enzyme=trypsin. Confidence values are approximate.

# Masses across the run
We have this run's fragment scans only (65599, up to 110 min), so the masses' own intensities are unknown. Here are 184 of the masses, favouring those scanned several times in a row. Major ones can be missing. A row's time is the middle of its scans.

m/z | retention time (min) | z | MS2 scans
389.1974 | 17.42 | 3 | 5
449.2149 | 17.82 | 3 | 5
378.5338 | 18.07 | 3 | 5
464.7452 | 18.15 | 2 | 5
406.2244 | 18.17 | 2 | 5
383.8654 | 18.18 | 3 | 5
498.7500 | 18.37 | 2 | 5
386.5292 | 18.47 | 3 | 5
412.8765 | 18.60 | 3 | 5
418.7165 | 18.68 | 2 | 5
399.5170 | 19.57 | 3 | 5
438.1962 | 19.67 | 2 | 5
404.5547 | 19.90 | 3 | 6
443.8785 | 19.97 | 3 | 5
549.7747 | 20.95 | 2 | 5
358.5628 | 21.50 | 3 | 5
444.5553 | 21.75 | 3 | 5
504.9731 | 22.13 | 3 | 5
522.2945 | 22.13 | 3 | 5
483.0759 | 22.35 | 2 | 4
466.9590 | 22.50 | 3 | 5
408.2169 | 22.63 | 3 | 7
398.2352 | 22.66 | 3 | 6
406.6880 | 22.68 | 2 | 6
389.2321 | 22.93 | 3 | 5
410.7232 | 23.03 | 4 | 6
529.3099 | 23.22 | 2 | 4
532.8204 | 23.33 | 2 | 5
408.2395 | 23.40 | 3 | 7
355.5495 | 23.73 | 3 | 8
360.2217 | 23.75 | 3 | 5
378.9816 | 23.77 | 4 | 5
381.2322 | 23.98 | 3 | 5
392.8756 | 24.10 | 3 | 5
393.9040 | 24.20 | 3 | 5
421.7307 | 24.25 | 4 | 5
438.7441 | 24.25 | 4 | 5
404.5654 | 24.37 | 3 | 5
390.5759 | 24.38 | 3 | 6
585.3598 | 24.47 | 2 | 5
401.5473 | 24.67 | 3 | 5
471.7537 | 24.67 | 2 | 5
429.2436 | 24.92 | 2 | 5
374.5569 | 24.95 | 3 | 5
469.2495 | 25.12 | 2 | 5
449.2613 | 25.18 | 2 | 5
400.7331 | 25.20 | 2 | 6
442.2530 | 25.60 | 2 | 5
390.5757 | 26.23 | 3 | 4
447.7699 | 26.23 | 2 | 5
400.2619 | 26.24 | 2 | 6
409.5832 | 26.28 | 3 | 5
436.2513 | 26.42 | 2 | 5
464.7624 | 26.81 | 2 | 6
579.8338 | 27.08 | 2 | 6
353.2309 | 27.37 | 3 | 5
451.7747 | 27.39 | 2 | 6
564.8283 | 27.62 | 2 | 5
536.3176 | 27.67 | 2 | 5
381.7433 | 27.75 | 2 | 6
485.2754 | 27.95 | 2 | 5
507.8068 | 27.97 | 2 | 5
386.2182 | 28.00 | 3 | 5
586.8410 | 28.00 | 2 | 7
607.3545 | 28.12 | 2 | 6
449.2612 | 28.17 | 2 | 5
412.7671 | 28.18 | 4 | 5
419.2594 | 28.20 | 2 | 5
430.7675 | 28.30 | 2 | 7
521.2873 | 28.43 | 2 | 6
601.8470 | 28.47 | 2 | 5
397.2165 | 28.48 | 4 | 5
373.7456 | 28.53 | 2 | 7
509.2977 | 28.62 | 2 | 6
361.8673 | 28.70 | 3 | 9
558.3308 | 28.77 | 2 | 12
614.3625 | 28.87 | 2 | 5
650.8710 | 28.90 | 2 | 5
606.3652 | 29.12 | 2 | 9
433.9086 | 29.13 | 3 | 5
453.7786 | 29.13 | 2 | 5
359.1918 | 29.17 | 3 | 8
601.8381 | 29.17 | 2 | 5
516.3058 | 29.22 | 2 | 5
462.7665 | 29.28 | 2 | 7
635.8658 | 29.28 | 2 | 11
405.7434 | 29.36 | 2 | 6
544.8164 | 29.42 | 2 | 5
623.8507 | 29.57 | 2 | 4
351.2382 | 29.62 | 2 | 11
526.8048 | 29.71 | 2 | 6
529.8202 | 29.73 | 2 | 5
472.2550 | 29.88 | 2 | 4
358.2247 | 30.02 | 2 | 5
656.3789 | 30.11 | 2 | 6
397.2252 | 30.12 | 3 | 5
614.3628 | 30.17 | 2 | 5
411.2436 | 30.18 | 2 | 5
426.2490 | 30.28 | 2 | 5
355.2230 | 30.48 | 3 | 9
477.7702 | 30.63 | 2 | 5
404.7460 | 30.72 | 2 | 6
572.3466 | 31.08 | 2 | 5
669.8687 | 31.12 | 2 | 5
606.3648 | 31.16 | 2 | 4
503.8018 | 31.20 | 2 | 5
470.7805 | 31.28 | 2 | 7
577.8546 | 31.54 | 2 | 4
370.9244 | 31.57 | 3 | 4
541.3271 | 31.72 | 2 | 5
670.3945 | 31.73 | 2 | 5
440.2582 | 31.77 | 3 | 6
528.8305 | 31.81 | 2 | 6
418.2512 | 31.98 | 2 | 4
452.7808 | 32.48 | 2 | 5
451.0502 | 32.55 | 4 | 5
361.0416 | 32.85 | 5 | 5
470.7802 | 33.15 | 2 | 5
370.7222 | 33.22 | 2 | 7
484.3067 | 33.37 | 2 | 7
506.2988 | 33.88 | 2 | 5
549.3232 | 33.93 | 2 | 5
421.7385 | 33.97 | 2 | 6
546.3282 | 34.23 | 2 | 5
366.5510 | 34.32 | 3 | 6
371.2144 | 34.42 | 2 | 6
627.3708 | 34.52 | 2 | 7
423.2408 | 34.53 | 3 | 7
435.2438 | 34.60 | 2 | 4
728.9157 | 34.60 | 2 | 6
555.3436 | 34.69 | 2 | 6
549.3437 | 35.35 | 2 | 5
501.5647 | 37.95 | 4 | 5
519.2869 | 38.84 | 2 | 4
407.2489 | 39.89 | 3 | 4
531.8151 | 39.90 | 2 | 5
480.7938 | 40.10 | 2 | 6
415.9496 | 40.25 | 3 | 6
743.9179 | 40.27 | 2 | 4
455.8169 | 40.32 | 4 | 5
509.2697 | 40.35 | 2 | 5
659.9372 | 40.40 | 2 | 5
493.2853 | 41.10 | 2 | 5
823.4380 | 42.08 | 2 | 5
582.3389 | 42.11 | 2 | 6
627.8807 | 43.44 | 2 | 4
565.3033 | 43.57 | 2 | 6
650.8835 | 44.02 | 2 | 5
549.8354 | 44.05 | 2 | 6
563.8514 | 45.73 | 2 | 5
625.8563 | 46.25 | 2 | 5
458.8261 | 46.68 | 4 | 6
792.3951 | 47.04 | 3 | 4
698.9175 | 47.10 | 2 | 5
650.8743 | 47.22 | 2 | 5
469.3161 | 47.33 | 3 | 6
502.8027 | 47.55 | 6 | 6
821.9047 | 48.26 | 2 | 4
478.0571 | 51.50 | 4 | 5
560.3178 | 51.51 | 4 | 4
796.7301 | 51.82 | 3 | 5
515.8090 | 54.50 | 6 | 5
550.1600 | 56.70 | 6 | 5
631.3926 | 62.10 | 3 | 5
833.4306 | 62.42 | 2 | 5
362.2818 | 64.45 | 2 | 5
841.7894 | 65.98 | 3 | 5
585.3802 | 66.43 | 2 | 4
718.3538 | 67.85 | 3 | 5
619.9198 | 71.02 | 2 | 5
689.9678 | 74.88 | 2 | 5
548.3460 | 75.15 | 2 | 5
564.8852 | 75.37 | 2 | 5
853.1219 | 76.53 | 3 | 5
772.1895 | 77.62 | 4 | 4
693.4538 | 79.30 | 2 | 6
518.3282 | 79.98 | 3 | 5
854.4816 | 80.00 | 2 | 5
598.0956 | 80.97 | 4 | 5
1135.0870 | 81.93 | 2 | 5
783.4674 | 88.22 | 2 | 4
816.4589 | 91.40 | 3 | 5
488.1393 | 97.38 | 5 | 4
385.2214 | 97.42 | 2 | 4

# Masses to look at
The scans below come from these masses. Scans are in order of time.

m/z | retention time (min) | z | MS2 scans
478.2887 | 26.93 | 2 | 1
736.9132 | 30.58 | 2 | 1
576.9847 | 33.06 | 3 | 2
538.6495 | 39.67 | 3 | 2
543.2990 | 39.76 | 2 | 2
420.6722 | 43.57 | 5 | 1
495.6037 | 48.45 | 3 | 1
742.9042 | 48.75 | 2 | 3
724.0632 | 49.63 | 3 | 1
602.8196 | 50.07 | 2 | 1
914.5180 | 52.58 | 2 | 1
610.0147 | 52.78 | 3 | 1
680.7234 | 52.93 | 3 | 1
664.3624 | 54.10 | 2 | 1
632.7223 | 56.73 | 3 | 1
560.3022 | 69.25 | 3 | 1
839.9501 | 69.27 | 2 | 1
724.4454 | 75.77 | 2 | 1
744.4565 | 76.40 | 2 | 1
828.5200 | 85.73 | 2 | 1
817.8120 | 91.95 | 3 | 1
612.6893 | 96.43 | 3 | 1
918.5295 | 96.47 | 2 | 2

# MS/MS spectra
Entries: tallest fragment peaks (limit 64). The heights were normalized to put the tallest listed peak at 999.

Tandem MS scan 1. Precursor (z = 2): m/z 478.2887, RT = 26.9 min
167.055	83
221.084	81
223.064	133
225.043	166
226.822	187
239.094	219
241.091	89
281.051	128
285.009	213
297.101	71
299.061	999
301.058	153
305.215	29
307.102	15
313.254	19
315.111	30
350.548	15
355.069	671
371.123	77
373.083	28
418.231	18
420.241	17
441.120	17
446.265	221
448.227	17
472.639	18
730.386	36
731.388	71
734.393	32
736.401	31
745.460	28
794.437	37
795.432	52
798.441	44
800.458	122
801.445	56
Annotation: nothing assigned
Sequence: unassigned

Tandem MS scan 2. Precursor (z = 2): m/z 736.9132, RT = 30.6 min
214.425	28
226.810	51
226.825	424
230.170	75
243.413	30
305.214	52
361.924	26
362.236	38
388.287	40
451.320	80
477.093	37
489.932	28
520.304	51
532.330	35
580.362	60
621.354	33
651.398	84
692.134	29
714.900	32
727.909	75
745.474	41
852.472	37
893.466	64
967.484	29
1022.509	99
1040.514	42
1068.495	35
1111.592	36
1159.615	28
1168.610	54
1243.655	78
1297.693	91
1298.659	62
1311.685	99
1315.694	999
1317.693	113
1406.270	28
Annotation: 451.320: y1; 580.362: y2; 651.398: y3; 852.472: y5; 1111.592: y8; 362.236: b1; 520.304: b3; 621.354: b4; 893.466: b7; 1022.509: b8; 727.909: precursor-H2O++; 305.214: intact tag
Sequence: (+304.21)-GGTTNSAEK(+304.21)
ID confidence: near certain
Alternative assignments: none in contention

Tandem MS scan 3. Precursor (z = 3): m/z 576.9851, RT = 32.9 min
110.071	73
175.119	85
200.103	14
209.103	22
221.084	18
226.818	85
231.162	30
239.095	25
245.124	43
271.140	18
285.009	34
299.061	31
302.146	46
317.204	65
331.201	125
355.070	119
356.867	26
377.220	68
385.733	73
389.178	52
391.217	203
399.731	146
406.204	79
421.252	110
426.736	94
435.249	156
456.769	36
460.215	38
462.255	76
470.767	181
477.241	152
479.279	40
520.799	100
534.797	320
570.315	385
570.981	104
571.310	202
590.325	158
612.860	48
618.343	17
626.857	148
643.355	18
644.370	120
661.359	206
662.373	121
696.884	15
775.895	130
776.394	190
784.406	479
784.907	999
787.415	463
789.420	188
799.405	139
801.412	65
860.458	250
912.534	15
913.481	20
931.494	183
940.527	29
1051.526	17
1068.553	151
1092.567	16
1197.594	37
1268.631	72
Annotation: 175.119: y1; 406.204: y4; 477.241: y5; 590.325: y6; 661.359: y7; 789.420: y8; 860.458: y9; 931.494: y10; 1068.553: y11; 1197.594: y12; 1268.631: y13; 231.162: b1++; 331.201: b3++; 399.731: b4++; 435.249: b5++; 940.527: b6; 470.767: b6++; 534.797: b7++; 570.315: b8++; 626.857: b9++; 662.373: b10++; 245.124: y2-NH3; 302.146: y3-NH3; 389.178: y4-NH3; 460.215: y5-NH3; 643.355: y7-H2O; 913.481: y10-H2O; 1051.526: y11-NH3; 644.370: b3-NH3; 391.217: b4-NH3++; 426.736: b5-NH3++; 462.255: b6-NH3++; 618.343: b9-NH3++; 696.884: b11-H2O++; 912.534: a6; 570.981: precursor-H2O+++; 571.310: precursor-NH3+++; 200.103: internal AQ; 209.103: internal HA; 271.140: internal AAQ; 110.071: Imm-H
Sequence: (+304.21)-RAEHAAQALASGSR
ID confidence: near certain
Alternative assignments: none in contention

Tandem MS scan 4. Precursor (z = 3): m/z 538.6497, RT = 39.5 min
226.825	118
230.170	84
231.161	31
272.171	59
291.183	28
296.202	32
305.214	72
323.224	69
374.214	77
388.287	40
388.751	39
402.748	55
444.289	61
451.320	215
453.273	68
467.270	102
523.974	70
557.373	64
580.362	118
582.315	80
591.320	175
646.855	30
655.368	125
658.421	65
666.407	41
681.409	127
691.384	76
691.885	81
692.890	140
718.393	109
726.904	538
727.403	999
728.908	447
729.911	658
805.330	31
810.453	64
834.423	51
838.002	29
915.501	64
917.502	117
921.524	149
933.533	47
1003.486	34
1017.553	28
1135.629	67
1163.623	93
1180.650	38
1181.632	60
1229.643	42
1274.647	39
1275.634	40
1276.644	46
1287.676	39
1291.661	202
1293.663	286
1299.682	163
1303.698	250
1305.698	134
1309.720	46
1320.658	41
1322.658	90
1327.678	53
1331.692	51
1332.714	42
Annotation: 451.320: y1; 580.362: y2; 681.409: y3; 810.453: y4; 231.161: b1++; 402.748: b4++; 933.533: b5; 467.270: b5++; 1163.623: b7; 582.315: b7++; 557.373: b2-NH3; 658.421: b3-NH3; 1017.553: b6-NH3; 1135.629: a7; 305.214: intact tag
Sequence: (+304.21)-RLTEETEK(+304.21)
ID confidence: near certain
Alternative assignments: none in contention

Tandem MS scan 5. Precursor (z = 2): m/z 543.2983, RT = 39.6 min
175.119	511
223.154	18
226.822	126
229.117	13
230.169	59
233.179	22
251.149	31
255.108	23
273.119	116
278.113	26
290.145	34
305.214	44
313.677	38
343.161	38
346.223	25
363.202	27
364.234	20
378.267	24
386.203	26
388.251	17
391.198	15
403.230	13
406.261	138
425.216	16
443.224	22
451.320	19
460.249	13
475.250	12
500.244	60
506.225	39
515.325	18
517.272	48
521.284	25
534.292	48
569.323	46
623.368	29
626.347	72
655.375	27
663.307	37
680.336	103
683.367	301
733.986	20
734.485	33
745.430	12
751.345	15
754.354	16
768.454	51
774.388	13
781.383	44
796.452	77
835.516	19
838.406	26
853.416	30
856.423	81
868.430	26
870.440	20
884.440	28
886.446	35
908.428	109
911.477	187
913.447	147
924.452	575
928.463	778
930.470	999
Annotation: 175.119: y1; 290.145: y2; 403.230: y3; 460.249: y4; 517.272: y5; 680.336: y6; 406.261: b1; 569.323: b2; 626.347: b3; 683.367: b4; 796.452: b5; 911.477: b6; 273.119: y2-NH3; 386.203: y3-NH3; 443.224: y4-NH3; 500.244: y5-NH3; 663.307: y6-NH3; 378.267: a1; 655.375: a4; 768.454: a5; 534.292: precursor-H2O++; 278.113: internal YGG; 343.161: internal GGLD; 391.198: internal YGGL; 305.214: intact tag
Sequence: (+304.21)-TYGGLDR
ID confidence: near certain
Alternative assignments: none in contention

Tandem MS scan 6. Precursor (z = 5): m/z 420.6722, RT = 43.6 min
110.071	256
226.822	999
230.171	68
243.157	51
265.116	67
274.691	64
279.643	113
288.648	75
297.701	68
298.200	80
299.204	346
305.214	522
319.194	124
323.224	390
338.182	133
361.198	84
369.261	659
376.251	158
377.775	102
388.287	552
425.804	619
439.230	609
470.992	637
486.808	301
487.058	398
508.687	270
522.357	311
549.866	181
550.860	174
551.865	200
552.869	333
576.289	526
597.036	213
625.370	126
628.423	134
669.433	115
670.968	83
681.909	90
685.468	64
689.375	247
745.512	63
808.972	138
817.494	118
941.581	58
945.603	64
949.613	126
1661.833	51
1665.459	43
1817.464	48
Annotation: 338.182: y2; 439.230: y3; 576.289: y4; 288.648: y4++; 689.375: y5; 625.370: y7++; 681.909: y8++; 369.261: b1++; 425.804: b2++; 470.992: b4+++; 508.687: b5+++; 279.643: y4-H2O++; 110.071: Imm-H; 305.214: intact tag
Sequence: (+304.21)-K(+304.21)IQK(+304.21)LHTYR
ID confidence: likely
Alternative assignments: none in contention

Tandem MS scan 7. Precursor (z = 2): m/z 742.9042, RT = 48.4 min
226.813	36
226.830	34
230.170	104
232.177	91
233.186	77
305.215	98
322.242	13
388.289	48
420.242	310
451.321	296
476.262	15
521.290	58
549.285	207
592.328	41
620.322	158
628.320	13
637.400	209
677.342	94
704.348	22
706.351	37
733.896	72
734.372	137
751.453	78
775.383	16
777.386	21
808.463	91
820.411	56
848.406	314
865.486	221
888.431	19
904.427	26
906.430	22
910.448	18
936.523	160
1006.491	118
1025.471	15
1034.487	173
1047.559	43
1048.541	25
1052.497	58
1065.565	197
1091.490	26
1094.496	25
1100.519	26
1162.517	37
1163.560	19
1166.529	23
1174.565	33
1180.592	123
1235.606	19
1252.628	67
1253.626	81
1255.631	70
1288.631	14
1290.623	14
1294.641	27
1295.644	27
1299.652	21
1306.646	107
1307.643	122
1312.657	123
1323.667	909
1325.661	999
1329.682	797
Annotation: 451.321: y1; 637.400: y2; 808.463: y4; 865.486: y5; 936.523: y6; 1065.565: y7; 420.242: b1; 549.285: b2; 620.322: b3; 677.342: b4; 734.372: b5; 848.406: b6; 1034.487: b7; 1047.559: y7-H2O; 1048.541: y7-NH3; 521.290: a2; 592.328: a3; 820.411: a6; 1006.491: a7; 733.896: precursor-H2O++; 305.215: intact tag
Sequence: (+304.21)-DEAGGNWK(+304.21)
ID confidence: near certain
Alternative assignments: none in contention

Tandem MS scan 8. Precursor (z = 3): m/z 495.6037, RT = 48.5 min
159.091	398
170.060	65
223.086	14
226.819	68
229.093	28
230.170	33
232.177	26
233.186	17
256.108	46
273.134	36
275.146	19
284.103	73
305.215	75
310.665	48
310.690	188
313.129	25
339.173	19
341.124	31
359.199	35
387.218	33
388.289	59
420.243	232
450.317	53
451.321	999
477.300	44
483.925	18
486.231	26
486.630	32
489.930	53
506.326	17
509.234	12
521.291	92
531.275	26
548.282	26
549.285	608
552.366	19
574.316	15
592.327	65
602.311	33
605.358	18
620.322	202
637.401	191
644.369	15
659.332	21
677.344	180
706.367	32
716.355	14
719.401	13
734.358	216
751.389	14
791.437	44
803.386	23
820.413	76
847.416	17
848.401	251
The same neutral mass as scan 7, at another charge and at about the same time. Recurring here: scan 7's b1, b2, b3, b4, b6, y1 and y2.
Annotation: 451.321: y1; 637.401: y2; 420.243: b1; 549.285: b2; 620.322: b3; 677.344: b4; 848.401: b6; 310.690: y2-NH3++; 791.437: y4-NH3; 531.275: b2-H2O; 602.311: b3-H2O; 659.332: b4-H2O; 716.355: b5-H2O; 521.291: a2; 592.327: a3; 820.413: a6; 489.930: precursor-NH3+++; 229.093: internal GGN; 159.091: Imm-W; 305.215: intact tag
Sequence: (+304.21)-DEAGGNWK(+304.21)
ID confidence: near certain
Alternative assignments: none in contention

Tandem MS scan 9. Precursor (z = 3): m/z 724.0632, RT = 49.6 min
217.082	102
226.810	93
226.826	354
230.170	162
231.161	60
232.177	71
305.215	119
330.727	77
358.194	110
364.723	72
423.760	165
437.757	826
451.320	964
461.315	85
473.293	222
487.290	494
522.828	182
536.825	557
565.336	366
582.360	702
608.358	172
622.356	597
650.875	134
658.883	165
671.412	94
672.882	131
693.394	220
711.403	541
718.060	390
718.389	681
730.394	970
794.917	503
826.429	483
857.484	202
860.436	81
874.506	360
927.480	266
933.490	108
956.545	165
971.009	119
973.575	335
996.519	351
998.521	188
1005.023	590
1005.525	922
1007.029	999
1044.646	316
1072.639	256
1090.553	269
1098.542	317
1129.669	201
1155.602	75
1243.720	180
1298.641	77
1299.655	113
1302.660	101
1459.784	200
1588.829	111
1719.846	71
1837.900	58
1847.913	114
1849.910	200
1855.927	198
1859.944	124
Annotation: 451.320: y1; 582.360: y2; 711.403: y3; 826.429: y4; 927.480: y5; 1098.542: y7; 461.315: b1; 231.161: b1++; 874.506: b5; 437.757: b5++; 973.575: b6; 487.290: b6++; 1072.639: b7; 536.825: b7++; 1129.669: b8; 565.336: b8++; 622.356: b9++; 672.882: b10++; 1459.784: b11; 730.394: b11++; 1588.829: b12; 794.917: b12++; 860.436: b13++; 693.394: y3-H2O; 671.412: b3-NH3; 364.723: b4-NH3++; 857.484: b5-NH3; 956.545: b6-NH3; 1044.646: a7; 718.060: precursor-H2O+++; 718.389: precursor-NH3+++; 217.082: internal TD; 305.215: intact tag
Sequence: (+304.21)-RQVGEVVGNTDEMK(+304.21)
ID confidence: near certain
Alternative assignments: none in contention

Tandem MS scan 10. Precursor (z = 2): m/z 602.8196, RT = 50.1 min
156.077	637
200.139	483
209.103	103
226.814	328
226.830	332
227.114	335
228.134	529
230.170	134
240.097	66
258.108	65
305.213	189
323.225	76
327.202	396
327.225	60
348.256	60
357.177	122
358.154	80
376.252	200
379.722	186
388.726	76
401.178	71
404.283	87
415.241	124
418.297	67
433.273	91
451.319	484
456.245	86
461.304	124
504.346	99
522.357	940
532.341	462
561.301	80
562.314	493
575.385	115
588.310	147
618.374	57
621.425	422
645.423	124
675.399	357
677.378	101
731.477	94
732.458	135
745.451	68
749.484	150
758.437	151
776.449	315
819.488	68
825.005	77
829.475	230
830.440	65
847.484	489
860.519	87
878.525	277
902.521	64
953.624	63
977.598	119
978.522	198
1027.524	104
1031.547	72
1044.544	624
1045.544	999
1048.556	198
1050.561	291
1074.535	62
Annotation: 156.077: y1; 227.114: y2; 358.154: y3; 376.252: b1; 433.273: b2; 562.314: b3; 675.399: b4; 776.449: b5; 847.484: b6; 978.522: b7; 209.103: y2-H2O; 758.437: b5-H2O; 829.475: b6-H2O; 1031.547: b8-H2O; 348.256: a1; 819.488: a6; 305.213: intact tag
Sequence: (+304.21)-AGEITAMAH
ID confidence: near certain
Alternative assignments: none in contention

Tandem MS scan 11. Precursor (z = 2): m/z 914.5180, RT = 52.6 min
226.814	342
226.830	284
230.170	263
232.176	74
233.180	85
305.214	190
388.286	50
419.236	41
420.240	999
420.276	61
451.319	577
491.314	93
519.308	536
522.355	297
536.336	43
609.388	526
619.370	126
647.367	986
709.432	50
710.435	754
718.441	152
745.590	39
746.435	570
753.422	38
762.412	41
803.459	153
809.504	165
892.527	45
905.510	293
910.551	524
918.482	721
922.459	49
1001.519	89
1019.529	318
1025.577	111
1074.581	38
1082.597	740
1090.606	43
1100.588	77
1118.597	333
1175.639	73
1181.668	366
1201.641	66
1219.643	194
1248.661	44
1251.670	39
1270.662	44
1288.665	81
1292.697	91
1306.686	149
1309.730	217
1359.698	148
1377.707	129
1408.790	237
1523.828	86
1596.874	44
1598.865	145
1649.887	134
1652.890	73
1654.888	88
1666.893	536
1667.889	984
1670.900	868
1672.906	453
Annotation: 451.319: y1; 522.355: y2; 609.388: y3; 710.435: y4; 809.504: y5; 910.551: y6; 1025.577: y7; 1082.597: y8; 1181.668: y9; 1309.730: y10; 1408.790: y11; 420.240: b1; 519.308: b2; 647.367: b3; 746.435: b4; 803.459: b5; 918.482: b6; 1019.529: b7; 1118.597: b8; 1219.643: b9; 1306.686: b10; 1377.707: b11; 1292.697: y10-NH3; 1001.519: b7-H2O; 1100.588: b8-H2O; 1201.641: b9-H2O; 1288.665: b10-H2O; 1359.698: b11-H2O; 491.314: a2; 619.370: a3; 718.441: a4; 1090.606: a8; 905.510: precursor-H2O++; 305.214: intact tag
Sequence: (+304.21)-DVQVGDTVTSAK(+304.21)
ID confidence: near certain
Alternative assignments: none in contention

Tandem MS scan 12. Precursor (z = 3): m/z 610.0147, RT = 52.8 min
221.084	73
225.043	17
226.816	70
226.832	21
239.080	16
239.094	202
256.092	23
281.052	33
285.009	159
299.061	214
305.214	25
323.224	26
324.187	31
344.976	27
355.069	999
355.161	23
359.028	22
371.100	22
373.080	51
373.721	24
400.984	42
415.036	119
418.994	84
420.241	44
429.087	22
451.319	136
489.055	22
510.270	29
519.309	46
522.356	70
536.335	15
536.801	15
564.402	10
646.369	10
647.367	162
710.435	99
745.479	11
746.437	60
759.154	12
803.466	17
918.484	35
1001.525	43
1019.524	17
Same neutral mass as scan 11, at another charge and at about the same time. Shared peaks include scan 11's b2, b3, b4, b6, b7, y1, y2 and y4.
Annotation: 451.319: y1; 522.356: y2; 710.435: y4; 420.241: b1; 519.309: b2; 647.367: b3; 746.437: b4; 918.484: b6; 1019.524: b7; 1001.525: b7-H2O; 305.214: intact tag
Sequence: (+304.21)-DVQVGDTVTSAK(+304.21)
ID confidence: near certain
Alternative assignments: none in contention

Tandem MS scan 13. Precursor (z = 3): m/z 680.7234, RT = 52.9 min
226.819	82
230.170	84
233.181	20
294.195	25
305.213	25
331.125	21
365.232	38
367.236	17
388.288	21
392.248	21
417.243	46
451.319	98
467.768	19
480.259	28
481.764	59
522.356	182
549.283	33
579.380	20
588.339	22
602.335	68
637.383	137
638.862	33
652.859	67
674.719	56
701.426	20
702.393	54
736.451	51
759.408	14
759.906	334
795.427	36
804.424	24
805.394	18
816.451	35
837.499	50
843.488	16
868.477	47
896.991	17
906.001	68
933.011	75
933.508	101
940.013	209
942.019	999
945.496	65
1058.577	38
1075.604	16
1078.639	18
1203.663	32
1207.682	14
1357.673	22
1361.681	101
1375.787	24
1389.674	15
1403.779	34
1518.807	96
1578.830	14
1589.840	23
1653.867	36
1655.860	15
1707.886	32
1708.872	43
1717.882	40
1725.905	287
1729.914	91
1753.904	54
Annotation: 451.319: y1; 522.356: y2; 637.383: y3; 736.451: y4; 837.499: y5; 1078.639: y7; 1207.682: y8; 392.248: b1; 417.243: b5++; 481.764: b6++; 1075.604: b7; 1203.663: b8; 602.335: b8++; 652.859: b9++; 1403.779: b10; 702.393: b10++; 1518.807: b11; 759.906: b11++; 1589.840: b12; 795.427: b12++; 759.408: y11-H2O++; 701.426: b4-NH3; 816.451: b5-NH3; 945.496: b6-NH3; 1058.577: b7-NH3; 1375.787: a10; 674.719: precursor-H2O+++; 305.213: intact tag
Sequence: (+304.21)-SLGRDEIQTVDAK(+304.21)
ID confidence: near certain
Alternative assignments: none in contention

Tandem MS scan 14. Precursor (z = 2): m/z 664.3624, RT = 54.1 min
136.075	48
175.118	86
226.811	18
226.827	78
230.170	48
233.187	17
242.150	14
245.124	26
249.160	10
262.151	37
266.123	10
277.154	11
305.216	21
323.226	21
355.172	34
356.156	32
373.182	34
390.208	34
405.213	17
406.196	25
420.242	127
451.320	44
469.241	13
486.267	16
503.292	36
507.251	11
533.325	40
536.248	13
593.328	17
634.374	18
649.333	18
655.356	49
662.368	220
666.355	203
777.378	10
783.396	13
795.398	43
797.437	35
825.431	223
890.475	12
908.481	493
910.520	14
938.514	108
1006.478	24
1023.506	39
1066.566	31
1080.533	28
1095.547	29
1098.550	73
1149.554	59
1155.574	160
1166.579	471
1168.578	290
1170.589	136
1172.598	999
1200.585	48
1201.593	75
Annotation: 175.118: y1; 262.151: y2; 390.208: y3; 503.292: y4; 666.355: y5; 795.398: y6; 908.481: y7; 420.242: b1; 533.325: b2; 662.368: b3; 825.431: b4; 938.514: b5; 1066.566: b6; 245.124: y2-NH3; 373.182: y3-NH3; 486.267: y4-NH3; 649.333: y5-NH3; 890.475: y7-H2O; 634.374: a3; 797.437: a4; 910.520: a5; 655.356: precursor-H2O++; 405.213: internal YLQ; 406.196: internal IEY; 136.075: Imm-Y; 305.216: intact tag
Sequence: (+304.21)-DIEYLQSR
ID confidence: near certain
Alternative assignments: none in contention

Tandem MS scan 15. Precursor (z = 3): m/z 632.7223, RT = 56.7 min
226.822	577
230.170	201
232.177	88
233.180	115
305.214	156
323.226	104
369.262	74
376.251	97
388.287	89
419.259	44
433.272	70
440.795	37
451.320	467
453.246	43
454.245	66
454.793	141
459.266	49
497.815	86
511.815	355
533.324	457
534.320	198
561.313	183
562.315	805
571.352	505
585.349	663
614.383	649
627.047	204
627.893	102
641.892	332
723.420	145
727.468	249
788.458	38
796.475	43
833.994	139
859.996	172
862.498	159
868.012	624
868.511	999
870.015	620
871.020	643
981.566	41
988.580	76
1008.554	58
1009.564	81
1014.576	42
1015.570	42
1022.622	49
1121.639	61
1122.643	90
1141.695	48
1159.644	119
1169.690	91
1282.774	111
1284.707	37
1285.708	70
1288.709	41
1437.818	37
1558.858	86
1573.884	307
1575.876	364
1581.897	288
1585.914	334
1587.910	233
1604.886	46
Annotation: 451.320: y1; 614.383: y2; 727.468: y3; 988.580: y5; 1159.644: y7; 369.262: b1++; 454.793: b3++; 1022.622: b4; 511.815: b4++; 1169.690: b5; 585.349: b5++; 1282.774: b6; 641.892: b6++; 723.420: b7++; 1141.695: a5; 627.047: precursor-NH3+++; 305.214: intact tag
Sequence: (+304.21)-K(+304.21)GNNFIYK(+304.21)
ID confidence: near certain
Alternative assignments: none in contention

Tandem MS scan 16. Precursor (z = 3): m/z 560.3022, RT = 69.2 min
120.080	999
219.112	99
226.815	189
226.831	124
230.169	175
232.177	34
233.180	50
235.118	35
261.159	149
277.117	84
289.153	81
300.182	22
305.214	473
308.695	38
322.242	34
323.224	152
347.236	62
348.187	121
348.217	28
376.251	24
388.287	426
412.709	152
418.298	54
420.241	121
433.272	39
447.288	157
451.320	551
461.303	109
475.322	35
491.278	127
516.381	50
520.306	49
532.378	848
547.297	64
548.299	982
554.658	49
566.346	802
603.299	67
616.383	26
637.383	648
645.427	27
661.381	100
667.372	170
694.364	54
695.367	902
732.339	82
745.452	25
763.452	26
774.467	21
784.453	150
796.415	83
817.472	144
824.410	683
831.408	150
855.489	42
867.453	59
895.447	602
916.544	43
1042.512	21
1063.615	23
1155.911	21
Annotation: 451.320: y1; 566.346: y2; 637.383: y3; 784.453: y4; 855.489: y5; 420.241: b1; 491.278: b2; 548.299: b3; 695.367: b4; 824.410: b5; 895.447: b6; 1042.512: b7; 520.306: a3; 667.372: a4; 796.415: a5; 867.453: a6; 219.112: internal AF; 277.117: internal FQ(+0.98); 120.080: Imm-F; 305.214: intact tag
Sequence: (+304.21)-DAGFQ(+0.98)AFADK(+304.21)
ID confidence: near certain
Alternative assignments: none in contention

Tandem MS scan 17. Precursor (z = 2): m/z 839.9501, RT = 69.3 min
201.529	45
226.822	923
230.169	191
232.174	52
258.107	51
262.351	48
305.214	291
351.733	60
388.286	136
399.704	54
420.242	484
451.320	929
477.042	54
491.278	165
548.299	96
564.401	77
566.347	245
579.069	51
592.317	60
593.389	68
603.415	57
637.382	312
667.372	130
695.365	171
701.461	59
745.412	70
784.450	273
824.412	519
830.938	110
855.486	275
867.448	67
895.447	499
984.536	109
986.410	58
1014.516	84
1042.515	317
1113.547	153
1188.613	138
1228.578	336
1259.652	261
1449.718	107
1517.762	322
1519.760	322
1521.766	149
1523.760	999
The same neutral mass as scan 16, at another charge and at about the same time. Shared peaks include that scan's b5, b6, b7, y1, y2, y3, y4 and y5.
Annotation: 451.320: y1; 566.347: y2; 637.382: y3; 784.450: y4; 855.486: y5; 984.536: y6; 1188.613: y8; 1259.652: y9; 420.242: b1; 491.278: b2; 548.299: b3; 695.365: b4; 824.412: b5; 895.447: b6; 1042.515: b7; 1113.547: b8; 1228.578: b9; 667.372: a4; 867.448: a6; 1014.516: a7; 830.938: precursor-H2O++; 305.214: intact tag
Sequence: (+304.21)-DAGFQ(+0.98)AFADK(+304.21)
ID confidence: near certain
Alternative assignments: none in contention

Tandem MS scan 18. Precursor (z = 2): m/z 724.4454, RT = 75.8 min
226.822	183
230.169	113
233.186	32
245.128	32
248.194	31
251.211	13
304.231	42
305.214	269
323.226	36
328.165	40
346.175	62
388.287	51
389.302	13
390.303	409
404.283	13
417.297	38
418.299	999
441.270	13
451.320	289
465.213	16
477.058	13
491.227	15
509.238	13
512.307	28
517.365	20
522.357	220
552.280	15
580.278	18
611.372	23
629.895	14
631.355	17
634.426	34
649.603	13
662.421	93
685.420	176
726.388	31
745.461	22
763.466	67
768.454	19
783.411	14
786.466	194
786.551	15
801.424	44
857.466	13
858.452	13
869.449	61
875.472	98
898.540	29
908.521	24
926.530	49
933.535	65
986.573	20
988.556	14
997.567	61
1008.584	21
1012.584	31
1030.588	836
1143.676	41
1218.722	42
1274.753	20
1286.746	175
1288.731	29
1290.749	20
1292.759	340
Annotation: 451.320: y1; 522.357: y2; 685.420: y3; 786.466: y4; 933.535: y5; 1030.588: y6; 418.299: b1; 662.421: b3; 763.466: b4; 926.530: b5; 997.567: b6; 768.454: y4-H2O; 1012.584: y6-H2O; 745.461: b4-H2O; 908.521: b5-H2O; 390.303: a1; 634.426: a3; 898.540: a5; 245.128: internal PF; 328.165: internal PFT-H2O; 346.175: internal PFT; 509.238: internal PFTY; 580.278: internal PFTYA; 305.214: intact tag
Sequence: (+304.21)-LPFTYAK(+304.21)
ID confidence: near certain
Alternative assignments: none in contention

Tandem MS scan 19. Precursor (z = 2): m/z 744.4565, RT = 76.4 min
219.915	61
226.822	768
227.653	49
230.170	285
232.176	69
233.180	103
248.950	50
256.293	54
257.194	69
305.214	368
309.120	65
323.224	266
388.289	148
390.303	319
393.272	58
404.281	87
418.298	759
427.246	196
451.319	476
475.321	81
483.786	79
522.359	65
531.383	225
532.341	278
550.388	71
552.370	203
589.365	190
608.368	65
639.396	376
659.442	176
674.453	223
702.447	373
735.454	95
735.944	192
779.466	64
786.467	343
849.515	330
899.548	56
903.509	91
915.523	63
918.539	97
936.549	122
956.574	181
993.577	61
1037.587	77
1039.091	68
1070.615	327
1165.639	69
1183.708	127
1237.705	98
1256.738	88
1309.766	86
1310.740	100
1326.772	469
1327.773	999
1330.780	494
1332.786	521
Annotation: 451.319: y1; 552.370: y2; 639.396: y3; 786.467: y4; 899.548: y5; 956.574: y6; 1070.615: y7; 418.298: b1; 532.341: b2; 589.365: b3; 702.447: b4; 849.515: b5; 936.549: b6; 1037.587: b7; 918.539: b6-H2O; 390.303: a1; 674.453: a4; 735.454: precursor-H2O++; 735.944: precursor-NH3++; 305.214: intact tag
Sequence: (+304.21)-LNGLFSTK(+304.21)
ID confidence: near certain
Alternative assignments: none in contention

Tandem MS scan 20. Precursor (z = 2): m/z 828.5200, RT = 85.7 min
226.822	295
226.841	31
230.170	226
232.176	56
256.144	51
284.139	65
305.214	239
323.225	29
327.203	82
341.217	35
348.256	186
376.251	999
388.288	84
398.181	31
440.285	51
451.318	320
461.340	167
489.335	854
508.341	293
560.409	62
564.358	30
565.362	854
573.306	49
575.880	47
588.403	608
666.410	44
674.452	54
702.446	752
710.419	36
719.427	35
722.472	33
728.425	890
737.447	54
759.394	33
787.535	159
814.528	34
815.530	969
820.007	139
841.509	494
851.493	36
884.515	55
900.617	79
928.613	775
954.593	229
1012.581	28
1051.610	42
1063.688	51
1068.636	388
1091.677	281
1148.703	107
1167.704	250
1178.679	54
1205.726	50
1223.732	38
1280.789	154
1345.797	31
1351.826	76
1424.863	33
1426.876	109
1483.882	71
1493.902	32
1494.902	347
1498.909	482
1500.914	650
Annotation: 451.318: y1; 508.341: y2; 565.362: y3; 728.425: y4; 841.509: y5; 954.593: y6; 1068.636: y7; 1167.704: y8; 1280.789: y9; 376.251: b1; 489.335: b2; 588.403: b3; 702.446: b4; 815.530: b5; 928.613: b6; 1091.677: b7; 1148.703: b8; 1205.726: b9; 710.419: y4-H2O; 1051.610: y7-NH3; 348.256: a1; 461.340: a2; 560.409: a3; 674.452: a4; 787.535: a5; 900.617: a6; 1063.688: a7; 820.007: precursor-NH3++; 327.203: internal IVN; 341.217: internal NLL; 440.285: internal IVNL; 305.214: intact tag
Sequence: (+304.21)-AIVNLLYGGK(+304.21)
ID confidence: near certain
Alternative assignments: none in contention

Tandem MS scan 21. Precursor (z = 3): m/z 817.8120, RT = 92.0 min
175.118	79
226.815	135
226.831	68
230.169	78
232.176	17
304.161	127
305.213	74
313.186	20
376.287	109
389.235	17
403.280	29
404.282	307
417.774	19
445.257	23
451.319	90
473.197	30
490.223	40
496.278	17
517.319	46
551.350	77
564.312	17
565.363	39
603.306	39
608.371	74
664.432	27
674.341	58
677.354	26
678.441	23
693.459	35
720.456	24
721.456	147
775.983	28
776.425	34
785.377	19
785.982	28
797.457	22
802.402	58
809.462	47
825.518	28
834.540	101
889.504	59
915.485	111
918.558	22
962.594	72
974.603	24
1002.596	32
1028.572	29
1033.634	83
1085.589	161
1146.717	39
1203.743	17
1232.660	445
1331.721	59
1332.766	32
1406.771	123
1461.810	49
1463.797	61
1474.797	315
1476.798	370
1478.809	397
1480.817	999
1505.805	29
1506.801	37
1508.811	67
Annotation: 451.319: y1; 565.363: y2; 678.441: y3; 825.518: y4; 677.354: b3; 776.425: b4; 889.504: b5; 1002.596: b6; 1332.766: y10-H2O; 974.603: a6; 305.213: intact tag
Sequence: (+304.21)-WADVILVAPATANFINK(+304.21)
ID confidence: very likely
Alternative assignments: none in contention

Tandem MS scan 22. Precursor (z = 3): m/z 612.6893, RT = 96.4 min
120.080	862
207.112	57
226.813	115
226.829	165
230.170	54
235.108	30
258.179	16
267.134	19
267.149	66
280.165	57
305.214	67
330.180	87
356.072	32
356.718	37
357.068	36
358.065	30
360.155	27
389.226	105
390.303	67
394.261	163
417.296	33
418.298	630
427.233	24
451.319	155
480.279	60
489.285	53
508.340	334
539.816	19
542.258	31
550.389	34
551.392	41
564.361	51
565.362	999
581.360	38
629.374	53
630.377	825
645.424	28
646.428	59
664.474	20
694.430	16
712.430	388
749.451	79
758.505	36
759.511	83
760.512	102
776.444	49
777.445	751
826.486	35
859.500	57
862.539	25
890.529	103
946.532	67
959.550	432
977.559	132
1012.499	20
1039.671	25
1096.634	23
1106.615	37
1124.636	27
Annotation: 451.319: y1; 508.340: y2; 565.362: y3; 712.430: y4; 356.718: y4++; 859.500: y5; 946.532: y6; 418.298: b1; 630.377: b3; 777.445: b4; 890.529: b5; 977.559: b6; 1124.636: b7; 959.550: b6-H2O; 1106.615: b7-H2O; 390.303: a1; 749.451: a4; 862.539: a5; 1096.634: a7; 207.112: internal SF-CO; 235.108: internal SF; 360.155: internal PDF; 120.080: Imm-F; 305.214: intact tag
Sequence: (+304.21)-LPDFLSFFGGK(+304.21)
ID confidence: near certain
Alternative assignments: none in contention

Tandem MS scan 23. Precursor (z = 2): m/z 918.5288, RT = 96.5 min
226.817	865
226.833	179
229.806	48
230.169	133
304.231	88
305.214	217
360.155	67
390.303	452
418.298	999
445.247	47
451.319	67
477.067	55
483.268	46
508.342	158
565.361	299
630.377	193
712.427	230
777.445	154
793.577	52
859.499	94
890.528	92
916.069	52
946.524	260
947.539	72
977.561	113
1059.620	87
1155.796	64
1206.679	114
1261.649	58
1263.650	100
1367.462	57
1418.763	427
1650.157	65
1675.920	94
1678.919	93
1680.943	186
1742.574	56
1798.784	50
Same neutral mass as scan 22, in a different charge state and at about the same time. Recurring here: that scan's b5, b6, y1, y2, y3, y4, y5 and y6.
Annotation: 451.319: y1; 508.342: y2; 565.361: y3; 712.427: y4; 859.499: y5; 946.524: y6; 1059.620: y7; 1206.679: y8; 1418.763: y10; 418.298: b1; 630.377: b3; 777.445: b4; 890.528: b5; 977.561: b6; 390.303: a1; 360.155: internal PDF; 305.214: intact tag
Sequence: (+304.21)-LPDFLSFFGGK(+304.21)
ID confidence: near certain
Alternative assignments: none in contention

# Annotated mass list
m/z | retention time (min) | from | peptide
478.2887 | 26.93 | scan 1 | unassigned
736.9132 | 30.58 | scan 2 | (+304.21)-GGTTNSAEK(+304.21)
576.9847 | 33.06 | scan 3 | (+304.21)-RAEHAAQALASGSR
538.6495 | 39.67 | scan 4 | (+304.21)-RLTEETEK(+304.21)
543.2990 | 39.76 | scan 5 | (+304.21)-TYGGLDR
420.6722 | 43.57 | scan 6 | (+304.21)-K(+304.21)IQK(+304.21)LHTYR (uncertain)
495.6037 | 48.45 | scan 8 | (+304.21)-DEAGGNWK(+304.21)
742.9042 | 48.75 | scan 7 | (+304.21)-DEAGGNWK(+304.21)
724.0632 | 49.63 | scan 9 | (+304.21)-RQVGEVVGNTDEMK(+304.21)
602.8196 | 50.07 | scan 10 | (+304.21)-AGEITAMAH
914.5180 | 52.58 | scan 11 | (+304.21)-DVQVGDTVTSAK(+304.21)
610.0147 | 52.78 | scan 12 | (+304.21)-DVQVGDTVTSAK(+304.21)
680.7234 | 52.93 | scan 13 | (+304.21)-SLGRDEIQTVDAK(+304.21)
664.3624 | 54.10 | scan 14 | (+304.21)-DIEYLQSR
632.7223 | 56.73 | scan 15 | (+304.21)-K(+304.21)GNNFIYK(+304.21)
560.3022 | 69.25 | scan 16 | (+304.21)-DAGFQ(+0.98)AFADK(+304.21)
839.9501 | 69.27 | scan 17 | (+304.21)-DAGFQ(+0.98)AFADK(+304.21)
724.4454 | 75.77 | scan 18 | (+304.21)-LPFTYAK(+304.21)
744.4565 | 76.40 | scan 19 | (+304.21)-LNGLFSTK(+304.21)
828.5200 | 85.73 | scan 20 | (+304.21)-AIVNLLYGGK(+304.21)
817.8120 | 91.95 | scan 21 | (+304.21)-WADVILVAPATANFINK(+304.21)
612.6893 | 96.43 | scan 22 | (+304.21)-LPDFLSFFGGK(+304.21)
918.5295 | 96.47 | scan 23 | (+304.21)-LPDFLSFFGGK(+304.21)